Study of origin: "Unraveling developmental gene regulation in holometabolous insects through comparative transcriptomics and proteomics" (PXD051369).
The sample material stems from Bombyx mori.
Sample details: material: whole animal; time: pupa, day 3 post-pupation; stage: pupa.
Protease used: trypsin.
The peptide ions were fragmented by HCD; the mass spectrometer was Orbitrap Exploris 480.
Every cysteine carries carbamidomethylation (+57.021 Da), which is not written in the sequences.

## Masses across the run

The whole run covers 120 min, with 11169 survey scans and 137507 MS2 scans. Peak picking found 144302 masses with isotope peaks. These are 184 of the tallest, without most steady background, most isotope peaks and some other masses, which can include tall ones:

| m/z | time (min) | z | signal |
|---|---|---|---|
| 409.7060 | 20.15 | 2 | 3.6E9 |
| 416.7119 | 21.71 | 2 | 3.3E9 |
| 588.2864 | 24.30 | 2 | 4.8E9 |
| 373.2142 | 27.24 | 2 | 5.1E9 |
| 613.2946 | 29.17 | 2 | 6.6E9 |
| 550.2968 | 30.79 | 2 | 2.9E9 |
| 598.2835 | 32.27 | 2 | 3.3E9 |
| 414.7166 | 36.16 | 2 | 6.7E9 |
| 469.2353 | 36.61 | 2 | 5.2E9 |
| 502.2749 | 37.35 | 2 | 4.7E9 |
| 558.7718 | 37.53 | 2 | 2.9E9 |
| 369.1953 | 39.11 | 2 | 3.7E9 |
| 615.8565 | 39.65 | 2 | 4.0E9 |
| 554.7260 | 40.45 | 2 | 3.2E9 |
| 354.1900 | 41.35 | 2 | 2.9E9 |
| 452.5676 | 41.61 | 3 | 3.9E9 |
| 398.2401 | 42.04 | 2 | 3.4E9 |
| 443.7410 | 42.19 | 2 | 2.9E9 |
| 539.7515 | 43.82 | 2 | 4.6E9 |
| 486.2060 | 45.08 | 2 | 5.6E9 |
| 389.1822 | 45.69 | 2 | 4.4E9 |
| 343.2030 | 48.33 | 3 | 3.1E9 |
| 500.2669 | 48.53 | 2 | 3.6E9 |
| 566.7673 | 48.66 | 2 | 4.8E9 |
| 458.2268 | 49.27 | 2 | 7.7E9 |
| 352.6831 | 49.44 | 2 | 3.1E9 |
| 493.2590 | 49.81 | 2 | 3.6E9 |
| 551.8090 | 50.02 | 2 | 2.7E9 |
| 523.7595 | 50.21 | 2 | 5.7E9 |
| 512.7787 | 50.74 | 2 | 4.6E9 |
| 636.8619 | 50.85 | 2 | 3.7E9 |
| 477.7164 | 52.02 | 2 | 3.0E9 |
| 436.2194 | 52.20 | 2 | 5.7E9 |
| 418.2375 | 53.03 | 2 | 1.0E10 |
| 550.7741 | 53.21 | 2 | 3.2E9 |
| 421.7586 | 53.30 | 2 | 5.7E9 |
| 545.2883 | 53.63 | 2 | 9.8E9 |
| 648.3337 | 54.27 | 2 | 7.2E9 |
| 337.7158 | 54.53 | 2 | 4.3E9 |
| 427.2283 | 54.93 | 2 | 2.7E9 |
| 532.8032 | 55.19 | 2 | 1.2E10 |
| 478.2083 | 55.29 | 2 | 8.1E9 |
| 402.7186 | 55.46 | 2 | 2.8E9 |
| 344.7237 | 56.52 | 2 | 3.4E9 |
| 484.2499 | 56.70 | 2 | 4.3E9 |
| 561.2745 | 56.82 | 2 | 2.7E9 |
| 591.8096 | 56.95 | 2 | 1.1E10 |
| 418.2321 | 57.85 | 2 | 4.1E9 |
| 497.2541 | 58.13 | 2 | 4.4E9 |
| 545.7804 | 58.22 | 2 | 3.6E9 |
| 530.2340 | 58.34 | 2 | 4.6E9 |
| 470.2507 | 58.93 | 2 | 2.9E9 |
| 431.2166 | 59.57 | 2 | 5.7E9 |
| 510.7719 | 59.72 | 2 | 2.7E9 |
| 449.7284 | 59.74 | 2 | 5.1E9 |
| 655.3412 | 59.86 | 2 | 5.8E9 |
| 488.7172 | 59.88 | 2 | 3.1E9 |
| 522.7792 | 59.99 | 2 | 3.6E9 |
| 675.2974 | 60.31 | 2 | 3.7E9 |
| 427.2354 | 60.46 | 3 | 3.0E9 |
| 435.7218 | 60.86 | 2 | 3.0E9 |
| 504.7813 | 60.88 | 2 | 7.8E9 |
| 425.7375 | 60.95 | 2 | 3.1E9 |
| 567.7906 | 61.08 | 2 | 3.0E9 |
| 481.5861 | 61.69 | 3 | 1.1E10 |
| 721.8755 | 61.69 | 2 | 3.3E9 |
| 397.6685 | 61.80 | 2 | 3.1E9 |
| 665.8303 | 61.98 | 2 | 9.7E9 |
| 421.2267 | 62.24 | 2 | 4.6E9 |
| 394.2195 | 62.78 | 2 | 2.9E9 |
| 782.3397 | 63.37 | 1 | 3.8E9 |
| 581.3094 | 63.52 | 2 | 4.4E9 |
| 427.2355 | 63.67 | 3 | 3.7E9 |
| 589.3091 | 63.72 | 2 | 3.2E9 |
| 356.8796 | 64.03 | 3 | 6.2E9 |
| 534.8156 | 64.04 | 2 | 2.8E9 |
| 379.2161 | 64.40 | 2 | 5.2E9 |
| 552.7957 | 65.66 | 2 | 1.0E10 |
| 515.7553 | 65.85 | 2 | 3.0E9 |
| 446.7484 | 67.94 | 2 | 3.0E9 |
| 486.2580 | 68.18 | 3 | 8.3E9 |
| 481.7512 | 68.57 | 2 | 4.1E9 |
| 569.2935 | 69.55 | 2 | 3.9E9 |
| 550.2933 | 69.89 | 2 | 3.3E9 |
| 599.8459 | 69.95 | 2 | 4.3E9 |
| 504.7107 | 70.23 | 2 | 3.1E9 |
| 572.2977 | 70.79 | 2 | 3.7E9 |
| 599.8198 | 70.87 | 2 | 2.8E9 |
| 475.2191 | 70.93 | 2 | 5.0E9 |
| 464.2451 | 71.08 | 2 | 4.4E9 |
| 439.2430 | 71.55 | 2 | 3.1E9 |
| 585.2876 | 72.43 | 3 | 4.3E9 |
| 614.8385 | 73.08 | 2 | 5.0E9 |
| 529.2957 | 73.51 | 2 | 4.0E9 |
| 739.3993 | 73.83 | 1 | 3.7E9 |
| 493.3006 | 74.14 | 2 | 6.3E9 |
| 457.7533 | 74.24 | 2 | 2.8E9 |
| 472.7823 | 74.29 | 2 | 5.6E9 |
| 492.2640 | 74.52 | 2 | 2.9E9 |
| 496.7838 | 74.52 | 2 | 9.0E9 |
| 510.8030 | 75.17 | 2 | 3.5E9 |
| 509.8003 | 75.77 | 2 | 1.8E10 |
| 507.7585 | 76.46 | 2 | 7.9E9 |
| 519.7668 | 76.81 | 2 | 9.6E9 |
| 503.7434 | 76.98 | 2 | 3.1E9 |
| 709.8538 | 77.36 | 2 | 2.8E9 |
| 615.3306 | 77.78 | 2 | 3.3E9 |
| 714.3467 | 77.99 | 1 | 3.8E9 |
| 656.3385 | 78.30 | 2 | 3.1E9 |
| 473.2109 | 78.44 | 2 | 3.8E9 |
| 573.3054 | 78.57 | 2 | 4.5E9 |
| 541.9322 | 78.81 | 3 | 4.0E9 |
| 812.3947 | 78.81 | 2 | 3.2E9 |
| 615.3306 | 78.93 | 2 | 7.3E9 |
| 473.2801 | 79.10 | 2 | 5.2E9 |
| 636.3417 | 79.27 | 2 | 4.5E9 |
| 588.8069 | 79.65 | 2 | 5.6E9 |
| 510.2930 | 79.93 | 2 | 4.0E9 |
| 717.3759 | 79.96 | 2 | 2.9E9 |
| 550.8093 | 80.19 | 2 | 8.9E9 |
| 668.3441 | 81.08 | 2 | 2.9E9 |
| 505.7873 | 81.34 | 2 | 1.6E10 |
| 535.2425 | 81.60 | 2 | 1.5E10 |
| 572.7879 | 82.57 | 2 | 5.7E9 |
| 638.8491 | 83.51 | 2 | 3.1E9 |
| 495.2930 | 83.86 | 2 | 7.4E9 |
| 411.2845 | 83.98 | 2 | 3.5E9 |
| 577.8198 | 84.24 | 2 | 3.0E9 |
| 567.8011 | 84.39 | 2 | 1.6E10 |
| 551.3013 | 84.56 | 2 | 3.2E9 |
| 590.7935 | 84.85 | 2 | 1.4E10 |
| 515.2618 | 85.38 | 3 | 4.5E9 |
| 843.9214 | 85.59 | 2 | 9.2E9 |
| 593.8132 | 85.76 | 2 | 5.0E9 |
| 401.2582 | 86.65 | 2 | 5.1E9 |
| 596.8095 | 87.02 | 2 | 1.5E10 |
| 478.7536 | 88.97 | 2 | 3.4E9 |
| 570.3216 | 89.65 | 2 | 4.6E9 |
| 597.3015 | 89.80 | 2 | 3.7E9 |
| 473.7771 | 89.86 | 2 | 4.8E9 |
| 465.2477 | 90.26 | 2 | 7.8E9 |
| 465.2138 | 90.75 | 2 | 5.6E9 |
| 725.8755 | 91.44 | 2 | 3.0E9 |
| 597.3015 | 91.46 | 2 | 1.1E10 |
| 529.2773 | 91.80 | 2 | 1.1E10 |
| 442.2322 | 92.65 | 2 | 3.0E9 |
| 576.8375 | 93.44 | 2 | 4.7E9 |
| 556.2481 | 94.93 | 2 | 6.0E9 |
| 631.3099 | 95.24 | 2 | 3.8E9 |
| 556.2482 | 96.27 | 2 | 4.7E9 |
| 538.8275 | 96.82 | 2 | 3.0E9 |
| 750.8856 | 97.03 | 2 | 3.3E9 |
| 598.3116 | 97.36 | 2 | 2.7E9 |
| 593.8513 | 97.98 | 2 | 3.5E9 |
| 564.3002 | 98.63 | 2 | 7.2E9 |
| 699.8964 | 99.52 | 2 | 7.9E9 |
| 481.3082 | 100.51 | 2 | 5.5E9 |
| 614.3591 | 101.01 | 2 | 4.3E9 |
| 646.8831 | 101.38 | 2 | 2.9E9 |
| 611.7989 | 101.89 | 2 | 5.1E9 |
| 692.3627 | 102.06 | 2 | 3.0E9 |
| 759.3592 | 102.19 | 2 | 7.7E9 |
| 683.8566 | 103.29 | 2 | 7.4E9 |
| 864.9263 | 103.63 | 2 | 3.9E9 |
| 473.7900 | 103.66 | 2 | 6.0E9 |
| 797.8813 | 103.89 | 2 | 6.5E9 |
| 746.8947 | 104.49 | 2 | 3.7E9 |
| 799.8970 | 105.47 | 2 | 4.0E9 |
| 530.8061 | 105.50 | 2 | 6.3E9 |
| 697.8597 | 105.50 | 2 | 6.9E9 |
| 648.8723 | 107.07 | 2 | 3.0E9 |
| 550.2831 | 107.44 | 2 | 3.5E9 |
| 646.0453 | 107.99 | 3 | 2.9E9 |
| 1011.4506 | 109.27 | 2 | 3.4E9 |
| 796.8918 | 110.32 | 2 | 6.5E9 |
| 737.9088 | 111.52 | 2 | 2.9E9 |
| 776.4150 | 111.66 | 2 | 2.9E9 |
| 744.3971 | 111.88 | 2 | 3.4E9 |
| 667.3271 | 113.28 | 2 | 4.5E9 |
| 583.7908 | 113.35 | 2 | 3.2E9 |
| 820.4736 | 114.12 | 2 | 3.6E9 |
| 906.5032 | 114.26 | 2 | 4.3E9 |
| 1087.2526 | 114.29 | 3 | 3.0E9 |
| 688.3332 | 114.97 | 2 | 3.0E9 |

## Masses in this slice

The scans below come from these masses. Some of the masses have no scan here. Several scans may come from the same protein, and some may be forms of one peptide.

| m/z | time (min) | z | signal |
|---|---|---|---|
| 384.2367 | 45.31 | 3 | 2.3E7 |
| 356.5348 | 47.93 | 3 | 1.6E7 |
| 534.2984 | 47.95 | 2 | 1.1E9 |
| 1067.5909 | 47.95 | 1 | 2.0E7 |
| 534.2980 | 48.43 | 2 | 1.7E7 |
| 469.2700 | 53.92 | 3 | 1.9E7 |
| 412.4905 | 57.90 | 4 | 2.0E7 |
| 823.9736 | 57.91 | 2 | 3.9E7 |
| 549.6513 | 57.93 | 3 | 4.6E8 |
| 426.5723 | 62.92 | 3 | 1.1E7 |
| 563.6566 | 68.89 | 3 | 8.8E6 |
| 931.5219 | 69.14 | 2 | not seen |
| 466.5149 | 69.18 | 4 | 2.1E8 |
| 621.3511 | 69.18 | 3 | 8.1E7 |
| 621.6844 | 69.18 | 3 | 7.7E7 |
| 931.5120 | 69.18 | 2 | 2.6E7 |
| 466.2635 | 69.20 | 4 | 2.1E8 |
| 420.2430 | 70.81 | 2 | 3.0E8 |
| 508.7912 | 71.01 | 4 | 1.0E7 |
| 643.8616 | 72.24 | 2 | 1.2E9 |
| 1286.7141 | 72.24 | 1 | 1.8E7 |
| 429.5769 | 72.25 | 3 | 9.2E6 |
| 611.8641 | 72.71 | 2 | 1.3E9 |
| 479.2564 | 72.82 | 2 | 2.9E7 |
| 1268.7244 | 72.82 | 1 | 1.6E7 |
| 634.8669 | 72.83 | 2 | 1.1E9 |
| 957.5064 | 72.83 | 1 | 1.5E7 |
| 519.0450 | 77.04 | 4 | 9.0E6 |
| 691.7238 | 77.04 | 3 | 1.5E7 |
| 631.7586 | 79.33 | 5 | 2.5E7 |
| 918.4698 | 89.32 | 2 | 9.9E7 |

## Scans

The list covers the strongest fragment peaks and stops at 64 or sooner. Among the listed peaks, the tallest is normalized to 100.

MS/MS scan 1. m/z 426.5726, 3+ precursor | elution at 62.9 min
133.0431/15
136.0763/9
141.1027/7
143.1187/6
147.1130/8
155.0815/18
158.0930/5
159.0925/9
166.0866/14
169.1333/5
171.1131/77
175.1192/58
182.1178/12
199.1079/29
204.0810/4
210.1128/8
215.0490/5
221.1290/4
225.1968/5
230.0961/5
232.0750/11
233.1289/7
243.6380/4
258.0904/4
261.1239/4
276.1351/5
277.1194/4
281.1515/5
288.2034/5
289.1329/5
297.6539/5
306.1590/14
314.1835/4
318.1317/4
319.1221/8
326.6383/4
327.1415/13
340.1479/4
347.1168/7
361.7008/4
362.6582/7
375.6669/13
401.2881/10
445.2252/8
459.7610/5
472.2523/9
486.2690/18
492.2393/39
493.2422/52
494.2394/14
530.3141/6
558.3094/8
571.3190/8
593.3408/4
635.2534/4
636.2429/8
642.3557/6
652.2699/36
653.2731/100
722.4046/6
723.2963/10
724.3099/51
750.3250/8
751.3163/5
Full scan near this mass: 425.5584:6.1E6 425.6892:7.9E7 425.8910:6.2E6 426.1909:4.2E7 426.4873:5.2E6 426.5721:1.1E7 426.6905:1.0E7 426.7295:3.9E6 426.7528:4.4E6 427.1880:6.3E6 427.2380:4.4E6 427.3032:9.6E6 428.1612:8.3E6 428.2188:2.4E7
Annotation: y1 (175.1192); y4 (486.2690); immonium Y (136.0763); y6 (722.4046); y8++ (459.7610); a2 (169.1333); y1-NH3 (158.0930); y4++ (243.6380); y6++ (361.7008)
Candidates: {"VPYPVHVPVDR": "30%"}

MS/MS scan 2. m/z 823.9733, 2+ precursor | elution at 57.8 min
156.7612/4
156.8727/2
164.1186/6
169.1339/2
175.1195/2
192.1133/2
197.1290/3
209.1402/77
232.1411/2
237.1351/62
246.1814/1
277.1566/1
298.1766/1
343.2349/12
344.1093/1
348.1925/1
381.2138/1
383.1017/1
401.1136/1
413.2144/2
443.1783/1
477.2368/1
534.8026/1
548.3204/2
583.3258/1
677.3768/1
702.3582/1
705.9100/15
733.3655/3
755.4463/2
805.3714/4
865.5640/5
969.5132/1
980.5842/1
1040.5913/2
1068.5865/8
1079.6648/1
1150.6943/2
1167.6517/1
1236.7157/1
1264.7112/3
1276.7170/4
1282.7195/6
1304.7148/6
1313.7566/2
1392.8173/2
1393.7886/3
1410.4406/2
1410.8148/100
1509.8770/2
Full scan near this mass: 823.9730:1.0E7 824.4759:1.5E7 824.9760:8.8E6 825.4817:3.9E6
Annotation: y13 (1410.8148); a2 (209.1402); b2 (237.1351); y13++ (705.9100); y3 (343.2349); b12 (1304.7148); y8 (865.5640); a12 (1276.7170); y13-NH3 (1393.7886); internal-VP (197.1290); internal-VP-CO (169.1339); y14++ (755.4463); y11 (1150.6943); y13-H2O (1392.8173); y12 (1313.7566); y14 (1509.8770); y10 (1079.6648); internal-PYAVDR (702.3582); y2 (246.1814); y9 (980.5842)
Candidates: {"HVPYAVDRPVAVPVK": "99%"}

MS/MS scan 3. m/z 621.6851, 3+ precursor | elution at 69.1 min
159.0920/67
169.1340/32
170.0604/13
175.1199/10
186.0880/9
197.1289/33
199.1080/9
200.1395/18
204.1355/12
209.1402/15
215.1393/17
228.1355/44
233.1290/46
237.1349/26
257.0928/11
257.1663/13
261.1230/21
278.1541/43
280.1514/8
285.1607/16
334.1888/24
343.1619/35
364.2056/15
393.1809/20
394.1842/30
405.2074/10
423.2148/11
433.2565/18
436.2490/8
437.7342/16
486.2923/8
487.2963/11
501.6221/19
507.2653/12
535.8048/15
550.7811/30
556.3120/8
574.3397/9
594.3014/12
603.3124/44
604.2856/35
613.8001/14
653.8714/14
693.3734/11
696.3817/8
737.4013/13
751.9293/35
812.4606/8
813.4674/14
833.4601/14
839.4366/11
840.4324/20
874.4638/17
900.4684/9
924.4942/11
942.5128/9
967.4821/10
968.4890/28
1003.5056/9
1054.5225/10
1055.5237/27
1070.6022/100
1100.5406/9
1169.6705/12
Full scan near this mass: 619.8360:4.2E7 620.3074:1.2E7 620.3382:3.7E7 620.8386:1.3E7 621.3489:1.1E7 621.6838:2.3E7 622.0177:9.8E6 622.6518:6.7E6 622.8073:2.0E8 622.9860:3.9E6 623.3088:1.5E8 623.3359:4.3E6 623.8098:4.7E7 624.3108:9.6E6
Annotation: y9 (1070.6022); y13++ (751.9293); b2 (197.1289); a2 (169.1340); internal-PVH (334.1888); y13+++ (501.6221); internal-PVHV (433.2565); y9++ (535.8048); y11++ (653.8714); y14++ (833.4601); y10 (1169.6705); internal-PYPVH (594.3014); b6 (693.3734); b8-H2O++ (436.2490); b5 (556.3120)
Candidates: {"VPYPVHVPVDRPYPVK selected as M+1": "85%"}

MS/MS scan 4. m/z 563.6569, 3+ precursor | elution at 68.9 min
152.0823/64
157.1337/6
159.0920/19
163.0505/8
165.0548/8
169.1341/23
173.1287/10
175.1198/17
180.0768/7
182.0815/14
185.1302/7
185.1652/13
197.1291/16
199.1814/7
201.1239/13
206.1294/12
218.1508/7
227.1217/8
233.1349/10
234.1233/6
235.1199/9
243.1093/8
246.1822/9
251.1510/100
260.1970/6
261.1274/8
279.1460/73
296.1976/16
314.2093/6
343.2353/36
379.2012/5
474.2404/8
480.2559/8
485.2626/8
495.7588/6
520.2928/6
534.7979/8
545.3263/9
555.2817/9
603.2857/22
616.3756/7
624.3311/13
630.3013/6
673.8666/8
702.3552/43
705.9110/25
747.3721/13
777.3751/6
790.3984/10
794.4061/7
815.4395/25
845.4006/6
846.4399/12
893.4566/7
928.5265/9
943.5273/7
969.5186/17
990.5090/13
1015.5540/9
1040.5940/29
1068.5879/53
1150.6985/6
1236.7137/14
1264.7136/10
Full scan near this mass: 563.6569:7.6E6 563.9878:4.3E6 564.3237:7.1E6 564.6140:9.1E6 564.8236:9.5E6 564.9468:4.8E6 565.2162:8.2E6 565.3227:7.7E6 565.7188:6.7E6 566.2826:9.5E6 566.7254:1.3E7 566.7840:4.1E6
Annotation: a2 (251.1510); b2 (279.1460); a1 (152.0823); internal-PYAVDR (702.3552); y3 (343.2353); y13++ (705.9110); internal-VPV (296.1976); b11++ (624.3311); y2 (246.1822); b12++ (673.8666); b4-H2O++ (261.1274); b1 (180.0768); y11 (1150.6985)
Candidates: {"(ac)-HVPYAVDRPVAVPVK": "35%"}

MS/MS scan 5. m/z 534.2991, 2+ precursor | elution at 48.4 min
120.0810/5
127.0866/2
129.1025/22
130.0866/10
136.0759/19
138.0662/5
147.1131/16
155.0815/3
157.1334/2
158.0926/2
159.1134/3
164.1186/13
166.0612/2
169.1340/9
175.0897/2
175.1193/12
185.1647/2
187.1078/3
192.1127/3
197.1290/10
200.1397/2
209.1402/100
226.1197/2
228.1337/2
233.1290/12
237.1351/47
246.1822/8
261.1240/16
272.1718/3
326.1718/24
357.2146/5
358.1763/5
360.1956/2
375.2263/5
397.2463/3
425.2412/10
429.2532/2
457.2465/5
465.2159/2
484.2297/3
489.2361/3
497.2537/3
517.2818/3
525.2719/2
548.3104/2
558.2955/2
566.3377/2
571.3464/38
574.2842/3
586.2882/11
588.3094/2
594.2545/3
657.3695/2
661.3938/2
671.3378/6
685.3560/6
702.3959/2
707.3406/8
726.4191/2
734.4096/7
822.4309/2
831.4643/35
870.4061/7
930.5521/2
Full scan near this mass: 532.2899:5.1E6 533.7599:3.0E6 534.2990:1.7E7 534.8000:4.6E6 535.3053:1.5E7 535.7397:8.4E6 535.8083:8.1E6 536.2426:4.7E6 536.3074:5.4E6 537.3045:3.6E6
Annotation: a2 (209.1402); b2 (237.1351); y5 (571.3464); y7 (831.4643); internal-PVE (326.1718); y1-H2O (129.1025); immonium Y (136.0759); y1 (147.1131); internal-PY (261.1240); internal-PY-CO (233.1290); internal-PYPVE (586.2882); y1-NH3 (130.0866); internal-PVEV (425.2412); y2 (246.1822); y6 (734.4096); internal-PYPVEV (685.3560); internal-VPYP (457.2465); y3-H2O (357.2146); y3 (375.2263); internal-PYP (358.1763); b4 (497.2537); internal-YPVE (489.2361)
Candidates: {"HVPYPVEVK": "99%"}
Looks chimeric with: VPYIECSAK/2 at m/z 533.77, with b2 (197.1290); b3 (360.1956); y4 (465.2159); y5 (594.2545); y6 (707.3406); y7 (870.4061)

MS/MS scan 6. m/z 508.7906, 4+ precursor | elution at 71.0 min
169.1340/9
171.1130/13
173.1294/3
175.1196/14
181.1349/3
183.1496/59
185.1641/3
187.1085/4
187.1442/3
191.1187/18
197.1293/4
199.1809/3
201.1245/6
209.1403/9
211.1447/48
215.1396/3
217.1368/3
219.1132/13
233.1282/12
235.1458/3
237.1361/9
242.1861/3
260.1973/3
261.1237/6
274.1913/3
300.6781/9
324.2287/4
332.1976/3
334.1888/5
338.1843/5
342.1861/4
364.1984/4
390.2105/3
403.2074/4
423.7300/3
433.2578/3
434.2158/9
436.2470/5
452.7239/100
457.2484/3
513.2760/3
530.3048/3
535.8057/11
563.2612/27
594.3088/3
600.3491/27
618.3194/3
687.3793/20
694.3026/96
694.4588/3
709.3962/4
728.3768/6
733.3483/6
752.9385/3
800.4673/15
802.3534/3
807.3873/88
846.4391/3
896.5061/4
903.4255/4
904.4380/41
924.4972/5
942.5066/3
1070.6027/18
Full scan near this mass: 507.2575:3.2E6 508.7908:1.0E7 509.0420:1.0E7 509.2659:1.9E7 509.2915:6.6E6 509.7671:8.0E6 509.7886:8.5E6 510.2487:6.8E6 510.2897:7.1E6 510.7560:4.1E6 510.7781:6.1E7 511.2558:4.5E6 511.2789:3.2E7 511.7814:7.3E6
Annotation: none made
Candidates: unidentified

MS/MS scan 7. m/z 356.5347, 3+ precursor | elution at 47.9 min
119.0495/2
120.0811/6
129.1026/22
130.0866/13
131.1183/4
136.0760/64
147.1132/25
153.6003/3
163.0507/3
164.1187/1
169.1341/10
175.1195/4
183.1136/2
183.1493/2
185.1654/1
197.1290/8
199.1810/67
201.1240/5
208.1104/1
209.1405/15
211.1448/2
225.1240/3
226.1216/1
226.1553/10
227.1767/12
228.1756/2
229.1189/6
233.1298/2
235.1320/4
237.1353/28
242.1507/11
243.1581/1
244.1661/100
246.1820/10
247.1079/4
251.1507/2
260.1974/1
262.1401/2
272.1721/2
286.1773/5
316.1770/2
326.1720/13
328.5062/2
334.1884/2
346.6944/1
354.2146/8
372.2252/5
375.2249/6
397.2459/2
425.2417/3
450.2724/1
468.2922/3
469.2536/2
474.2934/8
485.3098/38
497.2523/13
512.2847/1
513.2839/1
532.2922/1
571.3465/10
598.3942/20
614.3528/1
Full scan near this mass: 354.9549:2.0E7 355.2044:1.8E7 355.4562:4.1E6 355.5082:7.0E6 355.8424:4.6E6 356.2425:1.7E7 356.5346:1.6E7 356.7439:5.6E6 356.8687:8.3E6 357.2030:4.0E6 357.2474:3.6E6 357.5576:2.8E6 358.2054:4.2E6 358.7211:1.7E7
The same neutral mass as scan 5, at another charge and at about the same time. Shared peaks include that scan's b2, b4, y1, y2, y3 and y5.
Annotation: immonium Y (136.0760); b2 (237.1353); y1 (147.1132); y1-H2O (129.1026); a2 (209.1405); b4 (497.2523); y1-NH3 (130.0866); internal-PVE (326.1720); y5 (571.3465); y2 (246.1820); y4 (474.2934); y3 (375.2249); y5++ (286.1773); internal-PVEV (425.2417); b3-H2O (316.1770); a4 (469.2536); b3 (334.1884)
Candidates: {"HVPYPVEVK": "99%"}

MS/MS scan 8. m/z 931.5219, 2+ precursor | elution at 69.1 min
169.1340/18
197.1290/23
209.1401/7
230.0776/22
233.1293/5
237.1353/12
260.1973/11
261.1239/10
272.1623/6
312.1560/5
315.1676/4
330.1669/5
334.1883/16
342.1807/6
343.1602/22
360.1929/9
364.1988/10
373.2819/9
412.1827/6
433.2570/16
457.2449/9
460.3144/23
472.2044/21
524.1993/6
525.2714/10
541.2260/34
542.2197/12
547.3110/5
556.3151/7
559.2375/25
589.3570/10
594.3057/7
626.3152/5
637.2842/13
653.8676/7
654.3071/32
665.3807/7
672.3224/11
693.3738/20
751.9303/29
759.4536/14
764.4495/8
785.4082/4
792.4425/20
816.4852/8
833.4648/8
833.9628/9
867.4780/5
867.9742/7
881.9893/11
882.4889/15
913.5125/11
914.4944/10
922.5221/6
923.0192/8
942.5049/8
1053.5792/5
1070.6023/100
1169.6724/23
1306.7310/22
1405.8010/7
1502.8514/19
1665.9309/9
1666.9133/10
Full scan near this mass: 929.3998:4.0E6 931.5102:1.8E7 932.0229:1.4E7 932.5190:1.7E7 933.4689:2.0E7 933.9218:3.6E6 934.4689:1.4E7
Annotation: y9 (1070.6023); y13++ (751.9303); b2 (197.1290); y10 (1169.6724); y11 (1306.7310); b6 (693.3738); b7 (792.4425); y13 (1502.8514); a2 (169.1340); internal-PVH (334.1883); internal-PVHV (433.2570); y15++ 13C (882.4889); y6 (759.4536); internal-VH (237.1353); y15++ (881.9893); internal-PY (261.1239); y14 (1665.9309); y14++ 13C (833.9628); b3 (360.1929); b4 (457.2449); prec-H2O++ 13C (923.0192); y14++ (833.4648); a7 (764.4495); a6 (665.3807); b5 (556.3151); y11++ (653.8676); internal-VH-CO (209.1401); y12 (1405.8010); internal-PYPVH (594.3057); prec-H2O++ (922.5221); b3-H2O (342.1807); y9-NH3 (1053.5792); internal-PVD (312.1560); internal-PY-CO (233.1293)
Candidates: {"VPYPVHVPVDRPYPVK": "99%"}

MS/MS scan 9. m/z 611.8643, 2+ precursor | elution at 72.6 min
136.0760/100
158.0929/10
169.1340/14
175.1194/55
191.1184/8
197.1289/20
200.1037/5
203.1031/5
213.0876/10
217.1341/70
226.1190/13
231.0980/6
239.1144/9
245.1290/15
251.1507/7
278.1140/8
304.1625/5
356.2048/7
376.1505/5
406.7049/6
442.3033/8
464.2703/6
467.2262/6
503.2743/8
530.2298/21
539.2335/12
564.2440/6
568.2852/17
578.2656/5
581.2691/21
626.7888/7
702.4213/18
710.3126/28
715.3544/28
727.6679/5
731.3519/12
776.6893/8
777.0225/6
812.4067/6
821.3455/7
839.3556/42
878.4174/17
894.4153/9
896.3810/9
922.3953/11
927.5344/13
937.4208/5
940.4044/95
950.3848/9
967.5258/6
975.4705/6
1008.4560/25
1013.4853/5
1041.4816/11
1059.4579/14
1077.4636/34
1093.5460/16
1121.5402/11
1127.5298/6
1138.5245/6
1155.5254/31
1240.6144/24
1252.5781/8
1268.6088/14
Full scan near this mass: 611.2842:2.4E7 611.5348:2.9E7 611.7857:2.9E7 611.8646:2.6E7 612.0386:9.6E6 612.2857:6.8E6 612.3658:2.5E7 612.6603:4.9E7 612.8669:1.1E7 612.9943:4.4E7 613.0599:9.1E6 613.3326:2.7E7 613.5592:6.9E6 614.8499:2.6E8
Annotation: immonium Y (136.0760); b2 (197.1289); y6 (702.4213); a2 (169.1340); y8 (927.5344); y4 (442.3033); y8++ (464.2703)
Candidates: {"VPVPQPYPVVK": "55%"}

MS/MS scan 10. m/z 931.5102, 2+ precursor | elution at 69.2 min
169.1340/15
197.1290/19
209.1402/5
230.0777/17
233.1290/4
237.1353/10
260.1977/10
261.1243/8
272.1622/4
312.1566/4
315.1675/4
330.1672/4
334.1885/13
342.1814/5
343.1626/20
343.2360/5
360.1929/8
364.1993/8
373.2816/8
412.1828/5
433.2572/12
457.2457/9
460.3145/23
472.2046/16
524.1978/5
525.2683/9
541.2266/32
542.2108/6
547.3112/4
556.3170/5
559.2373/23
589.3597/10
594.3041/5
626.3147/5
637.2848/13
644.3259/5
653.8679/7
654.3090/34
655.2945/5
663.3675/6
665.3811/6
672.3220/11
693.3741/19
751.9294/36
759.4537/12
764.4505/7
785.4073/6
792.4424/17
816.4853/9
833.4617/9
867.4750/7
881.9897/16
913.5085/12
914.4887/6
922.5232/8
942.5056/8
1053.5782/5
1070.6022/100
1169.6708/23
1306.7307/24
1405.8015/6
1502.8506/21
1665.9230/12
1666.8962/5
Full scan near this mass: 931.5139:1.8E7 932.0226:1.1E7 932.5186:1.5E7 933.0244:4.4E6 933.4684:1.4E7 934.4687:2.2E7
The same precursor as scan 8 and at about the same time. Recurring here: that scan's y11, y11++, y12, y13, y13++, y14, y14++ and y15++.
Annotation: y9 (1070.6022); y13++ (751.9294); y11 (1306.7307); y10 (1169.6708); y13 (1502.8506); b6 (693.3741); b2 (197.1290); b7 (792.4424); y15++ (881.9897); a2 (169.1340); internal-PVH (334.1885); internal-PVHV (433.2572); y6 (759.4537); y14 (1665.9230); internal-VH (237.1353); b4 (457.2457); y14++ (833.4617); b3 (360.1929); internal-PY (261.1243); prec-H2O++ (922.5232); a7 (764.4505); y11++ (653.8679); a6 (665.3811); y12 (1405.8015); b3-H2O (342.1814); b5 (556.3170); internal-VH-CO (209.1402); y9-NH3 (1053.5782); internal-PYPVH (594.3041); y3 (343.2360); internal-PY-CO (233.1290); internal-PVD (312.1566)
Candidates: {"VPYPVHVPVDRPYPVK": "90%"}

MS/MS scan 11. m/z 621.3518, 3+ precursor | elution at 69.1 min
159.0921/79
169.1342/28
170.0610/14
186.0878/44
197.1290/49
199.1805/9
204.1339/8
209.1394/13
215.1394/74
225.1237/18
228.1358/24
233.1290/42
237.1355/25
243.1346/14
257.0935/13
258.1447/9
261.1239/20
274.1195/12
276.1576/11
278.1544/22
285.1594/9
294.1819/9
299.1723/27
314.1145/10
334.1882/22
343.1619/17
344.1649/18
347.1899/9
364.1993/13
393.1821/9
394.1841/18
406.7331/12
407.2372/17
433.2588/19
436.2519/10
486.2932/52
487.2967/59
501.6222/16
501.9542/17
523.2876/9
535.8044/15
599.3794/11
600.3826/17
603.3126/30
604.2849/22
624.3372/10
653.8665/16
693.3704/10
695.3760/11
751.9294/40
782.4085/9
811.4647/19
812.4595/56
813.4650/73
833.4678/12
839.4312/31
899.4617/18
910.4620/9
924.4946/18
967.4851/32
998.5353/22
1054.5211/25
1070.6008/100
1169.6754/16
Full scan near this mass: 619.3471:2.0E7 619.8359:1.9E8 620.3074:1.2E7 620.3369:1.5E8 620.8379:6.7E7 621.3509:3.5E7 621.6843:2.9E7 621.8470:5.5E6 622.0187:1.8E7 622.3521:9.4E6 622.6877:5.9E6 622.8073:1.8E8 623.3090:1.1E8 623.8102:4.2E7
The same neutral mass as scan 8, at another charge and at about the same time. Recurring here: scan 8's b2, b6, y9, y10, y11++, y13++ and y14++.
Annotation: y9 (1070.6008); b2 (197.1290); y13++ (751.9294); a2 (169.1342); y13+++ 13C (501.9542); y13+++ (501.6222); y11++ (653.8665); y10 (1169.6754); y9++ (535.8044); y14++ (833.4678); b6 (693.3704); b6++ (347.1899)
Candidates: {"VPYPVHVPVDRPYPVK": "90%"}

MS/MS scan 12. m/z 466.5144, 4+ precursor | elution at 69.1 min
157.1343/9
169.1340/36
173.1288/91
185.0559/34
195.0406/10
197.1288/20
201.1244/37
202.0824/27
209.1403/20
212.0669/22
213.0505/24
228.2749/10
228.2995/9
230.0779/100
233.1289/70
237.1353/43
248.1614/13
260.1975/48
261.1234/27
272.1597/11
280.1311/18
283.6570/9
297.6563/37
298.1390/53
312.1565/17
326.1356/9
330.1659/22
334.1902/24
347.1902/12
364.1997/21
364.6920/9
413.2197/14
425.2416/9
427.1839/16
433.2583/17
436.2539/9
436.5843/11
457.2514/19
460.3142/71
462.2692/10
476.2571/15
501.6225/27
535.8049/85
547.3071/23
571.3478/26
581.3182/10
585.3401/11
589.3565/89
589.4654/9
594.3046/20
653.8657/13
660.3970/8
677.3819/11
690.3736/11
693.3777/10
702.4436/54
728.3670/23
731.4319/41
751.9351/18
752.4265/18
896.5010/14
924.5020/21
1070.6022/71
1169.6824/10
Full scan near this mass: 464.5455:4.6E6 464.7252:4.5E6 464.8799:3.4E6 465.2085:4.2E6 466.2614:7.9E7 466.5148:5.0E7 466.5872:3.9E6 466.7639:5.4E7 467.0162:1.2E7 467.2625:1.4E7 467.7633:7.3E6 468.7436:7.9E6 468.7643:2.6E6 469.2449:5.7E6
Annotation: y9++ (535.8049); y9 (1070.6022); a2 (169.1340); y13+++ (501.6225); b2 (197.1288); b4 (457.2514); y13++ (751.9351); y11++ (653.8657); b6++ (347.1902); y11+++ 13C (436.5843); y10++ (585.3401); b6 (693.3777); y10 (1169.6824); y11+++ (436.2539)
Candidates: {"VPYPVHVPVDRPYPVK selected as M+1": "70%"}

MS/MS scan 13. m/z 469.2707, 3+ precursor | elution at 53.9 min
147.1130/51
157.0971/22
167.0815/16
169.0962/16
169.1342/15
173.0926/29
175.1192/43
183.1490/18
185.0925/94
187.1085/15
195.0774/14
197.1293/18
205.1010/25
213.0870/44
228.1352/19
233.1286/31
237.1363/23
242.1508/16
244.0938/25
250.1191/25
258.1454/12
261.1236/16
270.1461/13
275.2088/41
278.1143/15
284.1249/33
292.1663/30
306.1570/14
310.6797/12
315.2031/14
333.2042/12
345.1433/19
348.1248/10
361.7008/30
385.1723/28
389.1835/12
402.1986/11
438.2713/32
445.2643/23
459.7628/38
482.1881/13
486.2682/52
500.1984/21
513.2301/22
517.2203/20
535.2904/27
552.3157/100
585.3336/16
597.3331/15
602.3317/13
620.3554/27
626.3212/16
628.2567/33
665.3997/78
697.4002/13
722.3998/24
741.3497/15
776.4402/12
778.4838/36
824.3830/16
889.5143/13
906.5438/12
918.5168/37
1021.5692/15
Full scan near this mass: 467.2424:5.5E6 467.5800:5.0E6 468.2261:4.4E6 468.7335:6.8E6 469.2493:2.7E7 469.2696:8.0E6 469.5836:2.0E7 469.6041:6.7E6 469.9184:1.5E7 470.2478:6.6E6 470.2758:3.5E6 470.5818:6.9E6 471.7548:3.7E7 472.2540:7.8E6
Annotation: y4 (486.2682); y1 (175.1192); y8++ (459.7628); y8 (918.5168); y6++ (361.7008); y6 (722.3998)
Candidates: {"KVPYPVHVPVDR": "75%"}

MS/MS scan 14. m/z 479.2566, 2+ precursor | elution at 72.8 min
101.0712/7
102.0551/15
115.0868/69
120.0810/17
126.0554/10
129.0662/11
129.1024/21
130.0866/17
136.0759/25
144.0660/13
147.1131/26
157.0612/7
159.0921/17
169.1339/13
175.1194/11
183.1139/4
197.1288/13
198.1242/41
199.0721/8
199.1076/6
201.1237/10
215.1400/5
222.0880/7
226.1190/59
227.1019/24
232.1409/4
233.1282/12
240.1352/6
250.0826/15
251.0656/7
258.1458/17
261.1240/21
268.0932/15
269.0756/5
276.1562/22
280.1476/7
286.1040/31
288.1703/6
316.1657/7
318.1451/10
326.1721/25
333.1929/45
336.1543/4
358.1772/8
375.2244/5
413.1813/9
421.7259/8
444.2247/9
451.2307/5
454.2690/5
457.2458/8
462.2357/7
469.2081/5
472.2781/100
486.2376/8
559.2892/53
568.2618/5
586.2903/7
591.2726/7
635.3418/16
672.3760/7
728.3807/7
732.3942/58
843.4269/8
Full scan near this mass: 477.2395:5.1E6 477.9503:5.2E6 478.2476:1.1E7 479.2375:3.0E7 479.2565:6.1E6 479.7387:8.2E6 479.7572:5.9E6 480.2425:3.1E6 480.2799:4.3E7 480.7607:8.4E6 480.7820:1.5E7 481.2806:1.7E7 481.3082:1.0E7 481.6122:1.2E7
Annotation: y4 (472.2781); b2 (226.1190); y6 (732.3942); a2 (198.1242); y1 (147.1131); immonium Y (136.0759); internal-PVE (326.1721); y2 (276.1562); y1-H2O (129.1024); y1-NH3 (130.0866); y2-H2O (258.1458); y5 (635.3418); immonium E (102.0551); internal-PYPV (457.2458); y7-NH3 (843.4269); internal-PYP (358.1772); y7-H2O++ (421.7259); b4 (486.2376); immonium Q (101.0712); internal-PYPVE (586.2903); y3 (375.2244); y4-H2O (454.2690); b4-NH3 (469.2081)
Candidates: {"PQPYPVEK": "99%"}

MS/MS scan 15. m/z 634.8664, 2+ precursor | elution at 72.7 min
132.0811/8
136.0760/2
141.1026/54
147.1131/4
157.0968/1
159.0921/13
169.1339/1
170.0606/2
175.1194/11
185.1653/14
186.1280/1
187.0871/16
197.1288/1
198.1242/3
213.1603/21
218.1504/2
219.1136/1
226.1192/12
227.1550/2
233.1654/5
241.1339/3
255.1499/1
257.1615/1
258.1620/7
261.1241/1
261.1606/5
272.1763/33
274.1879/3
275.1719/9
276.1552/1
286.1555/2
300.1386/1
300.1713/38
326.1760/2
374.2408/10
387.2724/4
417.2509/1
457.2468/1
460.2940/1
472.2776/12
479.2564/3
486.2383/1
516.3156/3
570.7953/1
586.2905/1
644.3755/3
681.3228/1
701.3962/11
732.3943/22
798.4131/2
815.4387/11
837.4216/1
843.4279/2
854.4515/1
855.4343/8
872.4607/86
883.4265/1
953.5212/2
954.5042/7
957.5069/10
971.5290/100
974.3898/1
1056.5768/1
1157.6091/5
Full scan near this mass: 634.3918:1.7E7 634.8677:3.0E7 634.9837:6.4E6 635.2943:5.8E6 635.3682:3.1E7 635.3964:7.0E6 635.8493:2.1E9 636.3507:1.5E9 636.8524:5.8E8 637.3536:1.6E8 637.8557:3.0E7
Relative to scan 14, the neutral mass is about 311.22 Da heavier. The two peak together, so the shorter may have broken off the longer in the ion source. Shared peaks include that scan's y1, y2, y4 and y6.
Annotation: y6 (732.3943); b2 (213.1603); a2 (185.1653); y4 (472.2776); y8 (957.5069); y1 (147.1131); y8++ (479.2564); immonium Y (136.0760); y7-NH3 (843.4279); y2 (276.1552); y9 (1056.5768)
Candidates: {"VLVPQPYPVEK": "99%"}
Looks chimeric with: LWVGNGQEIVR/2 at m/z 635.85, with y1 (175.1194); y2 (274.1879); b2 (300.1713); y3 (387.2724); y4 (516.3156); y5 (644.3755); y6 (701.3962); y7 (815.4387); y8 (872.4607); y9 (971.5290); y10 (1157.6091)

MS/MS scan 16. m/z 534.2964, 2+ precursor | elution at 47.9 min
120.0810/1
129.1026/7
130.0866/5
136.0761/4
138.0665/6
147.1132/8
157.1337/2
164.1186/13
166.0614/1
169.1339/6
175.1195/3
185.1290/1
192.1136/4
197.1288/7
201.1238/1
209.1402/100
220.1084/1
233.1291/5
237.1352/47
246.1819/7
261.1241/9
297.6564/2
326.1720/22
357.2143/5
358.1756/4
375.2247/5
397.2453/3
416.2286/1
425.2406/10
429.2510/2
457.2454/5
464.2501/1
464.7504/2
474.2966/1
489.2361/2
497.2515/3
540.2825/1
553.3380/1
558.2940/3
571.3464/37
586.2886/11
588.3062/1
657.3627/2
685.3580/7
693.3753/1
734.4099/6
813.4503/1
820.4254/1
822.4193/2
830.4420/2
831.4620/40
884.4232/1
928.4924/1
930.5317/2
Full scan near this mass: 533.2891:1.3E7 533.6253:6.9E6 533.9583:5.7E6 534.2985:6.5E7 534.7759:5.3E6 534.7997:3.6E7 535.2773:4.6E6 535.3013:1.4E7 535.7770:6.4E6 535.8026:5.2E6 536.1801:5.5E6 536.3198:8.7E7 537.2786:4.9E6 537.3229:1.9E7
The same neutral mass as scan 7, at another charge and at about the same time. Recurring here: scan 7's b2, b4, y1, y2, y3, y4 and y5.
Annotation: a2 (209.1402); b2 (237.1352); y7 (831.4620); y5 (571.3464); internal-PVE (326.1720); internal-PYPVE (586.2886); internal-PVEV (425.2406); internal-PY (261.1241); y1 (147.1132); y1-H2O (129.1026); internal-VP (197.1288); y2 (246.1819); internal-PYPVEV (685.3580); y6 (734.4099); internal-VP-CO (169.1339); internal-PY-CO (233.1291); y3-H2O (357.2143); y3 (375.2247); y1-NH3 (130.0866); internal-VPYP (457.2454); internal-PYP (358.1756); immonium Y (136.0761); b4 (497.2515); b7 (822.4193); y8 (930.5317); internal-YPVE (489.2361); b5++ (297.6564); y5-H2O (553.3380); y7-H2O (813.4503); y4 (474.2966); b6 (693.3753)
Candidates: {"HVPYPVEVK": "99%"}

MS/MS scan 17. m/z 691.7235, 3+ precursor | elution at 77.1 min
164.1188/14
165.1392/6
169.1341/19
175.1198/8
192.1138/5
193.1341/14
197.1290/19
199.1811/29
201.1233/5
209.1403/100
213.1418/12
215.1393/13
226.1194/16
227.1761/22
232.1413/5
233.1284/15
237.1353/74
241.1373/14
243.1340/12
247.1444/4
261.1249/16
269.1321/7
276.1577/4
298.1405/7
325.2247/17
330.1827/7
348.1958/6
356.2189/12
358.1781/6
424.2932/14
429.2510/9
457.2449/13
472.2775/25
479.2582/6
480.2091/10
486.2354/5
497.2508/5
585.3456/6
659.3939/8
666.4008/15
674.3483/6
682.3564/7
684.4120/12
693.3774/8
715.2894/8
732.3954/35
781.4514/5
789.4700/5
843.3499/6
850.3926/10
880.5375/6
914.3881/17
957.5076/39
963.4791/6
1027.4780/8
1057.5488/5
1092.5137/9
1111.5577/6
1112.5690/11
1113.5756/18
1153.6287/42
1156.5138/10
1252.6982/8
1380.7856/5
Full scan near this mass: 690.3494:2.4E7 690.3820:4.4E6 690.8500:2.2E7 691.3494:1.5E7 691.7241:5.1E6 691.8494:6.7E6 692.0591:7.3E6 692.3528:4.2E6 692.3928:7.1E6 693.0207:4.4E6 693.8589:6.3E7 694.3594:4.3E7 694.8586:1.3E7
Compared with scan 14, this peptide measures about 1115.65 Da heavier. Shared peaks include scan 14's y2, y4 and y6.
Annotation: a2 (209.1403); b2 (237.1353); y10 (1153.6287); y8 (957.5076); y6 (732.3954); y4 (472.2775); internal-PVK (325.2247); internal-PVKV (424.2932); internal-VPYP (457.2449); internal-PYPVKV (684.4120); y11 (1252.6982); b6 (693.3774); internal-PVPQPY (682.3564); internal-PYP (358.1781); y8++ (479.2582); internal-PYPVK (585.3456); b4 (497.2508); internal-PQPY (486.2354); y12 (1380.7856); y2 (276.1577)
Candidates: {"HVPYPVKVPVPQPYPVEK": "99%"}

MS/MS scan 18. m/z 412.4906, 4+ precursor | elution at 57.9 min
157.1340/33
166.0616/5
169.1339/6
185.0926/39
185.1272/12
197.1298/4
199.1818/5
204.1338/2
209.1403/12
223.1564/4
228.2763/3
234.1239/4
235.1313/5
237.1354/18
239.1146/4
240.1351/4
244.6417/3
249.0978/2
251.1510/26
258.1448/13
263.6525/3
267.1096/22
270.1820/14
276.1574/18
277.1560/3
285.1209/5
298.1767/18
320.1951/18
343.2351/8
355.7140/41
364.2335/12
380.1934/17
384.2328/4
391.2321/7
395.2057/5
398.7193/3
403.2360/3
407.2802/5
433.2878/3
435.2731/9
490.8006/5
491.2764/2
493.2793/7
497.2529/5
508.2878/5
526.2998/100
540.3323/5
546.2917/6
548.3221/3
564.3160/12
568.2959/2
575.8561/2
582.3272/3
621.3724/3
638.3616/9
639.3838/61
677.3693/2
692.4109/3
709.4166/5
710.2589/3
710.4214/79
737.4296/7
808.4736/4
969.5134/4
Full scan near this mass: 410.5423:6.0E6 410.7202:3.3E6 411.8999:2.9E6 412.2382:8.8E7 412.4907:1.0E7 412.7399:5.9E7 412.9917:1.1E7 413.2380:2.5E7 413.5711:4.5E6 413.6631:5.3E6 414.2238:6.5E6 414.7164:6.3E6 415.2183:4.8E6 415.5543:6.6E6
Annotation: b2 (237.1354); a2 (209.1403); y3 (343.2351); y9++ (490.8006); b4 (497.2529); y10++ (540.3323); y11+++ (384.2328); y8++ (433.2878); y11++ (575.8561); b5 (568.2959)
Candidates: {"HVPYAVDRPVAVPVK": "90%"}

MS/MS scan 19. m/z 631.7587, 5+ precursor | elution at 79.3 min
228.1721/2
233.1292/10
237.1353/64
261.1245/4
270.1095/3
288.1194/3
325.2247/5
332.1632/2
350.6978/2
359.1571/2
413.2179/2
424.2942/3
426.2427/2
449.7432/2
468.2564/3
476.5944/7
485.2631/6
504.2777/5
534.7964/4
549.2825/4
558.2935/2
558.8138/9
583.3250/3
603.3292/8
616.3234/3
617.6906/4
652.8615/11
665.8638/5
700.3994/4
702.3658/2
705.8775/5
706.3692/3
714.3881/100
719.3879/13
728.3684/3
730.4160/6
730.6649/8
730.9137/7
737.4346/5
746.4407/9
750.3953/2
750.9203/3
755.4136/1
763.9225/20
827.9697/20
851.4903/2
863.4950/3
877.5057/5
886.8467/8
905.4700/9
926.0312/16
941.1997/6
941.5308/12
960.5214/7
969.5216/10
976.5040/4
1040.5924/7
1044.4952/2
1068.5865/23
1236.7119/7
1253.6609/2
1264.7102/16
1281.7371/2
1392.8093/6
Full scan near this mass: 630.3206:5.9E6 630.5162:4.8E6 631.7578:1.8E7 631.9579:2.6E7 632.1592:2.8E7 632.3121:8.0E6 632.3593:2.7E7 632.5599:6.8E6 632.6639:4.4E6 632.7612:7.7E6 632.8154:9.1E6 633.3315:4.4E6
Annotation: y12++ (714.3881); b2 (237.1353); y13++ (763.9225); y14++ (827.9697); y16++ (926.0312); y25+++ 13C (941.5308); b12++ (652.8615); internal-PY-CO (233.1292); y9++ (558.8138); b11++ (603.3292); y24+++ (886.8467); y12+++ (476.5944); y8 (960.5214); y25+++ (941.1997); internal-PVK (325.2247); y15++ (877.5057); y4 (504.2777); y12-NH3++ (705.8775); y11++ (665.8638); internal-PY (261.1245); y16+++ (617.6906); y6 (700.3994); internal-VPVK (424.2942); y10++ (616.3234); b14++ (750.9203); internal-VDRP (468.2564); internal-PYA (332.1632); internal-VK (228.1721); internal-PYPVT (558.2935); y13-NH3++ (755.4136)
Candidates: {"HVPYAVDRPVAVPVKVPVDRPYPVTVER": "99%"}
Looks chimeric with: ASEAWGITCLR/2 at m/z 632.31, with b3 (288.1194); b4 (359.1571); y4 (549.2825); y6 (719.3879); y7 (905.4700); y8 (976.5040)

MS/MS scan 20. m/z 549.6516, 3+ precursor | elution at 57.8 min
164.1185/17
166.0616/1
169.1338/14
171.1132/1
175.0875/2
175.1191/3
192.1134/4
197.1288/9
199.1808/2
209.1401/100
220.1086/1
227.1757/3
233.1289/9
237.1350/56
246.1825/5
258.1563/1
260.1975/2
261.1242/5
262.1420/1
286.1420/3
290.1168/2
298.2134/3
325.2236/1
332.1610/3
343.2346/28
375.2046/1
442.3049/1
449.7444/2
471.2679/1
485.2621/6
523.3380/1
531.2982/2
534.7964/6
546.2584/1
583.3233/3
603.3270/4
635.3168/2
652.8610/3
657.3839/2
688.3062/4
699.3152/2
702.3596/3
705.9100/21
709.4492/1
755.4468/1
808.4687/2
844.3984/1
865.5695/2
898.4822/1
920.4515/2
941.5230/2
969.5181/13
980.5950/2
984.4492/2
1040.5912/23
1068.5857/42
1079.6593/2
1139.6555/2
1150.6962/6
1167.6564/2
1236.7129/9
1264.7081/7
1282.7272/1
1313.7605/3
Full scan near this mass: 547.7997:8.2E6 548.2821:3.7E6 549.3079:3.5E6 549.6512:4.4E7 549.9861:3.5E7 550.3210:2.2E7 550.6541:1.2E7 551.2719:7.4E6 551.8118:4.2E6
Same neutral mass as scan 2, at another charge and at about the same time. Shared peaks include scan 2's y3, y8, y9, y10, y11, y12, y13++ and y14++.
Annotation: a2 (209.1401); b2 (237.1350); y3 (343.2346); y13++ (705.9100); internal-VP-CO (169.1338); internal-VP (197.1288); internal-PY-CO (233.1289); y11 (1150.6962); internal-PY (261.1242); y2 (246.1825); b11++ (603.3270); internal-PYA (332.1610); b12++ (652.8610); internal-AVD (286.1420); y12 (1313.7605); internal-PYAVDR (702.3596); y10 (1079.6593); y12++ (657.3839); y9 (980.5950); y8 (865.5695); y4 (442.3049); internal-AV (171.1132); internal-PYAVD (546.2584); y14++ (755.4468); y3-H2O (325.2236)
Candidates: {"HVPYAVDRPVAVPVK": "99%"}

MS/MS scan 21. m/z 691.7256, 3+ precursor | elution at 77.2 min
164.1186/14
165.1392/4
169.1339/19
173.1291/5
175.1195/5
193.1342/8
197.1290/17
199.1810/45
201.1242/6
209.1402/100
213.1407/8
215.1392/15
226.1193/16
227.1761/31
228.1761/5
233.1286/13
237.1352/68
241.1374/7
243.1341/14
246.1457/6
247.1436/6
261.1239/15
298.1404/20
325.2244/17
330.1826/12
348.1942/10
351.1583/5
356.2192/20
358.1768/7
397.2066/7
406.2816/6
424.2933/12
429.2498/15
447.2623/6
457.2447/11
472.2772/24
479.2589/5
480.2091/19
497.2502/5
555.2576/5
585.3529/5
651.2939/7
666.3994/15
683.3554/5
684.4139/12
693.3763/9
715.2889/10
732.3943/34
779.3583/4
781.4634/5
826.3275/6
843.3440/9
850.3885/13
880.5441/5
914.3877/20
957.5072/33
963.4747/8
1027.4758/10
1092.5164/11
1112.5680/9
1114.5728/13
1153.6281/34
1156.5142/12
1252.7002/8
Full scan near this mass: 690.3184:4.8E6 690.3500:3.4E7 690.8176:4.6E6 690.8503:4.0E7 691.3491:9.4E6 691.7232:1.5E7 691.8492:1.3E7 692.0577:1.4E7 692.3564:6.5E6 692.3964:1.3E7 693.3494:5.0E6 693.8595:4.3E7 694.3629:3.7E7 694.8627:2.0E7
The same precursor as scan 17 and at about the same time. Shared peaks include that scan's b4, b6, y4, y6, y8, y8++, y10 and y11.
Annotation: a2 (209.1402); b2 (237.1352); y10 (1153.6281); y6 (732.3943); y8 (957.5072); y4 (472.2772); internal-PVK (325.2244); internal-PVKV (424.2933); internal-PYPVKV (684.4139); internal-VPYP (457.2447); b6 (693.3763); y11 (1252.7002); internal-PYP (358.1768); b4 (497.2502); y8++ (479.2589)
Candidates: {"HVPYPVKVPVPQPYPVEK": "90%"}

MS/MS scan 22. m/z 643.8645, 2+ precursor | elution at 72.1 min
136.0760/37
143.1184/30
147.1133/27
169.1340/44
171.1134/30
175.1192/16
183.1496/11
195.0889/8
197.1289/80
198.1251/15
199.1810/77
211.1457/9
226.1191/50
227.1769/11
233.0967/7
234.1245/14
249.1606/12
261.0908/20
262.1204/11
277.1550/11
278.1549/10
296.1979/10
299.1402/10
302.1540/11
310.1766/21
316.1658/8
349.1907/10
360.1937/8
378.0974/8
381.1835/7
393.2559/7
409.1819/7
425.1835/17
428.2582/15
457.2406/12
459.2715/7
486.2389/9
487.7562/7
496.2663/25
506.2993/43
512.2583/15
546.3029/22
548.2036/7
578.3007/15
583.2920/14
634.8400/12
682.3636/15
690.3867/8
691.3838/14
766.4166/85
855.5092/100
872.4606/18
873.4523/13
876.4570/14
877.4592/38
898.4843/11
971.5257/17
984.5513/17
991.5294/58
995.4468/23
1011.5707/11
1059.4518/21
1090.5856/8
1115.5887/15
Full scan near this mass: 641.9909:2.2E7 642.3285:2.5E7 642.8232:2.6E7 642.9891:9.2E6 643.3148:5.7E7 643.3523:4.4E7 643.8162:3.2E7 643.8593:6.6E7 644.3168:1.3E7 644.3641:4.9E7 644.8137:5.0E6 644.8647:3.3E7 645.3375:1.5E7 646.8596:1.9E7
Annotation: y6 (766.4166); b2 (197.1289); y8 (991.5294); a2 (169.1340); y4 (506.2993); immonium Y (136.0760); y1 (147.1133); y8++ (496.2663); y2 (310.1766); b3 (296.1979); internal-PQPY (486.2389); internal-YPV (360.1937); y8-NH3++ (487.7562)
Candidates: {"VPVPQPYPVYK": "99%"}
Looks chimeric with: LIDDM(ox)VAYAMK/2 at m/z 643.31, with b2 (227.1769); y2 (278.1549); y3 (349.1907); y4 (512.2583); y5 (583.2920); y6 (682.3636); y9 (1059.4518)

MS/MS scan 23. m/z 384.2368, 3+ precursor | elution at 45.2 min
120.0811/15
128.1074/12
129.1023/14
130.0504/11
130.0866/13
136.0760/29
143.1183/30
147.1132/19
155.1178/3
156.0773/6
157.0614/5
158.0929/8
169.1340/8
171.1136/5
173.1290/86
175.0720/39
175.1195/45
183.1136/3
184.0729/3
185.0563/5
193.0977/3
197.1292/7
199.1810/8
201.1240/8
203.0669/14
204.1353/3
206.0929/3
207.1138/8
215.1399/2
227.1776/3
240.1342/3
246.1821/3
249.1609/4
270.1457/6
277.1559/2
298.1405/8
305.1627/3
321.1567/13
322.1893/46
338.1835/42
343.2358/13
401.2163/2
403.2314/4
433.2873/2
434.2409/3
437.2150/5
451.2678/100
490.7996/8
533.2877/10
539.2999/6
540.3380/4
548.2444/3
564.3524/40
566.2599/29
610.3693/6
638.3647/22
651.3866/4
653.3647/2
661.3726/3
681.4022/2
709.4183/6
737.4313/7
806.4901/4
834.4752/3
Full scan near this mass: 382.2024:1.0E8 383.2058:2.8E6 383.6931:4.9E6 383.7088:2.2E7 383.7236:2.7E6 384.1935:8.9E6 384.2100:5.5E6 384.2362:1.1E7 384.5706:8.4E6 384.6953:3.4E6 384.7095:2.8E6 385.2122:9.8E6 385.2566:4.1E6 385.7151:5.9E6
Compared with scan 18, the neutral mass is about 496.24 Da lighter. The peaks in common include that scan's y3, y8++, y9++ and y10++.
Annotation: a2 (143.1183); b6 (638.3647); y1 (147.1132); y1-H2O (129.1023); y3 (343.2358); y1-NH3 (130.0866); y9++ (490.7996); b5 (539.2999); a6 (610.3693); b2 (171.1136); y10++ (540.3380); y2 (246.1821); y8++ (433.2873)
Candidates: {"AVDRPVAVPVK": "95%"}

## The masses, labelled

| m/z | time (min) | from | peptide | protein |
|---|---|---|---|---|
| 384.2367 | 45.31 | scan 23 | AVDRPVAVPVK | BmorCPG13 |
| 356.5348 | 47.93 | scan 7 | HVPYPVEVK | BmorCPG13 |
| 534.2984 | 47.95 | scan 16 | HVPYPVEVK | BmorCPG13 |
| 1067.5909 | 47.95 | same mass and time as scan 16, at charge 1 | HVPYPVEVK | BmorCPG13 |
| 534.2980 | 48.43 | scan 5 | HVPYPVEVK | BmorCPG13 |
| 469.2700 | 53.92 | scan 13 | KVPYPVHVPVDR (uncertain) | BmorCPG13, if the peptide is right |
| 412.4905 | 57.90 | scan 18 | HVPYAVDRPVAVPVK | BmorCPG13 |
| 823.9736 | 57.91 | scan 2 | HVPYAVDRPVAVPVK | BmorCPG13 |
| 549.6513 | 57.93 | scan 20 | HVPYAVDRPVAVPVK | BmorCPG13 |
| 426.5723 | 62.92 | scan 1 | VPYPVHVPVDR (only a guess) | BmorCPG13, if the peptide is right |
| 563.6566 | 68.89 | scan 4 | (ac)-HVPYAVDRPVAVPVK (only a guess) | BmorCPG13, if the peptide is right |
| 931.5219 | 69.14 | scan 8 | VPYPVHVPVDRPYPVK | BmorCPG13 |
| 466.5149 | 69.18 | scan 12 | VPYPVHVPVDRPYPVK selected as M+1 (uncertain) | BmorCPG13, if the peptide is right |
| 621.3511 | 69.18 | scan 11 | VPYPVHVPVDRPYPVK | BmorCPG13 |
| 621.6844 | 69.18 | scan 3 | VPYPVHVPVDRPYPVK selected as M+1 | BmorCPG13 |
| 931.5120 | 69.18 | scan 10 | VPYPVHVPVDRPYPVK | BmorCPG13 |
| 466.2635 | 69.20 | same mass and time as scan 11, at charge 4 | VPYPVHVPVDRPYPVK | BmorCPG13 |
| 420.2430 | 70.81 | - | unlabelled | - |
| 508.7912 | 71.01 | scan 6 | unlabelled | - |
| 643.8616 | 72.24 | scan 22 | VPVPQPYPVYK | BmorCPG13 |
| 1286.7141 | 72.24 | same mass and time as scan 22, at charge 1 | VPVPQPYPVYK | BmorCPG13 |
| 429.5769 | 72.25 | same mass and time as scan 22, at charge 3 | VPVPQPYPVYK | BmorCPG13 |
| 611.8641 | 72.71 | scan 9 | VPVPQPYPVVK (uncertain) | BmorCPG13, if the peptide is right |
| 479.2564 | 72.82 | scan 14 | PQPYPVEK | BmorCPG13 |
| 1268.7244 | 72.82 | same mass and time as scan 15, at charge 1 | VLVPQPYPVEK | BmorCPG13 |
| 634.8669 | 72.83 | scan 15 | VLVPQPYPVEK | BmorCPG13 |
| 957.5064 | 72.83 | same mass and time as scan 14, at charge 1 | PQPYPVEK | BmorCPG13 |
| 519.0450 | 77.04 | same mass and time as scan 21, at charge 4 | HVPYPVKVPVPQPYPVEK | BmorCPG13 |
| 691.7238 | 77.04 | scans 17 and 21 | HVPYPVKVPVPQPYPVEK | BmorCPG13 |
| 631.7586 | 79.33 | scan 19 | HVPYAVDRPVAVPVKVPVDRPYPVTVER | BmorCPG13 |
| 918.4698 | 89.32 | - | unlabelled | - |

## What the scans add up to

- Scans 2, 3, 5, 7, 8, 10, 11, 14, 15, 16, 17, 18, 19, 20, 21, 22 and 23: 9 peptides of Putative cuticle protein (BmorCPG13, C0H6E0). These scans cover residues 157-210 and 285-323 of its 368 residues. Scans 1, 4, 9, 12 and 13 may belong here too.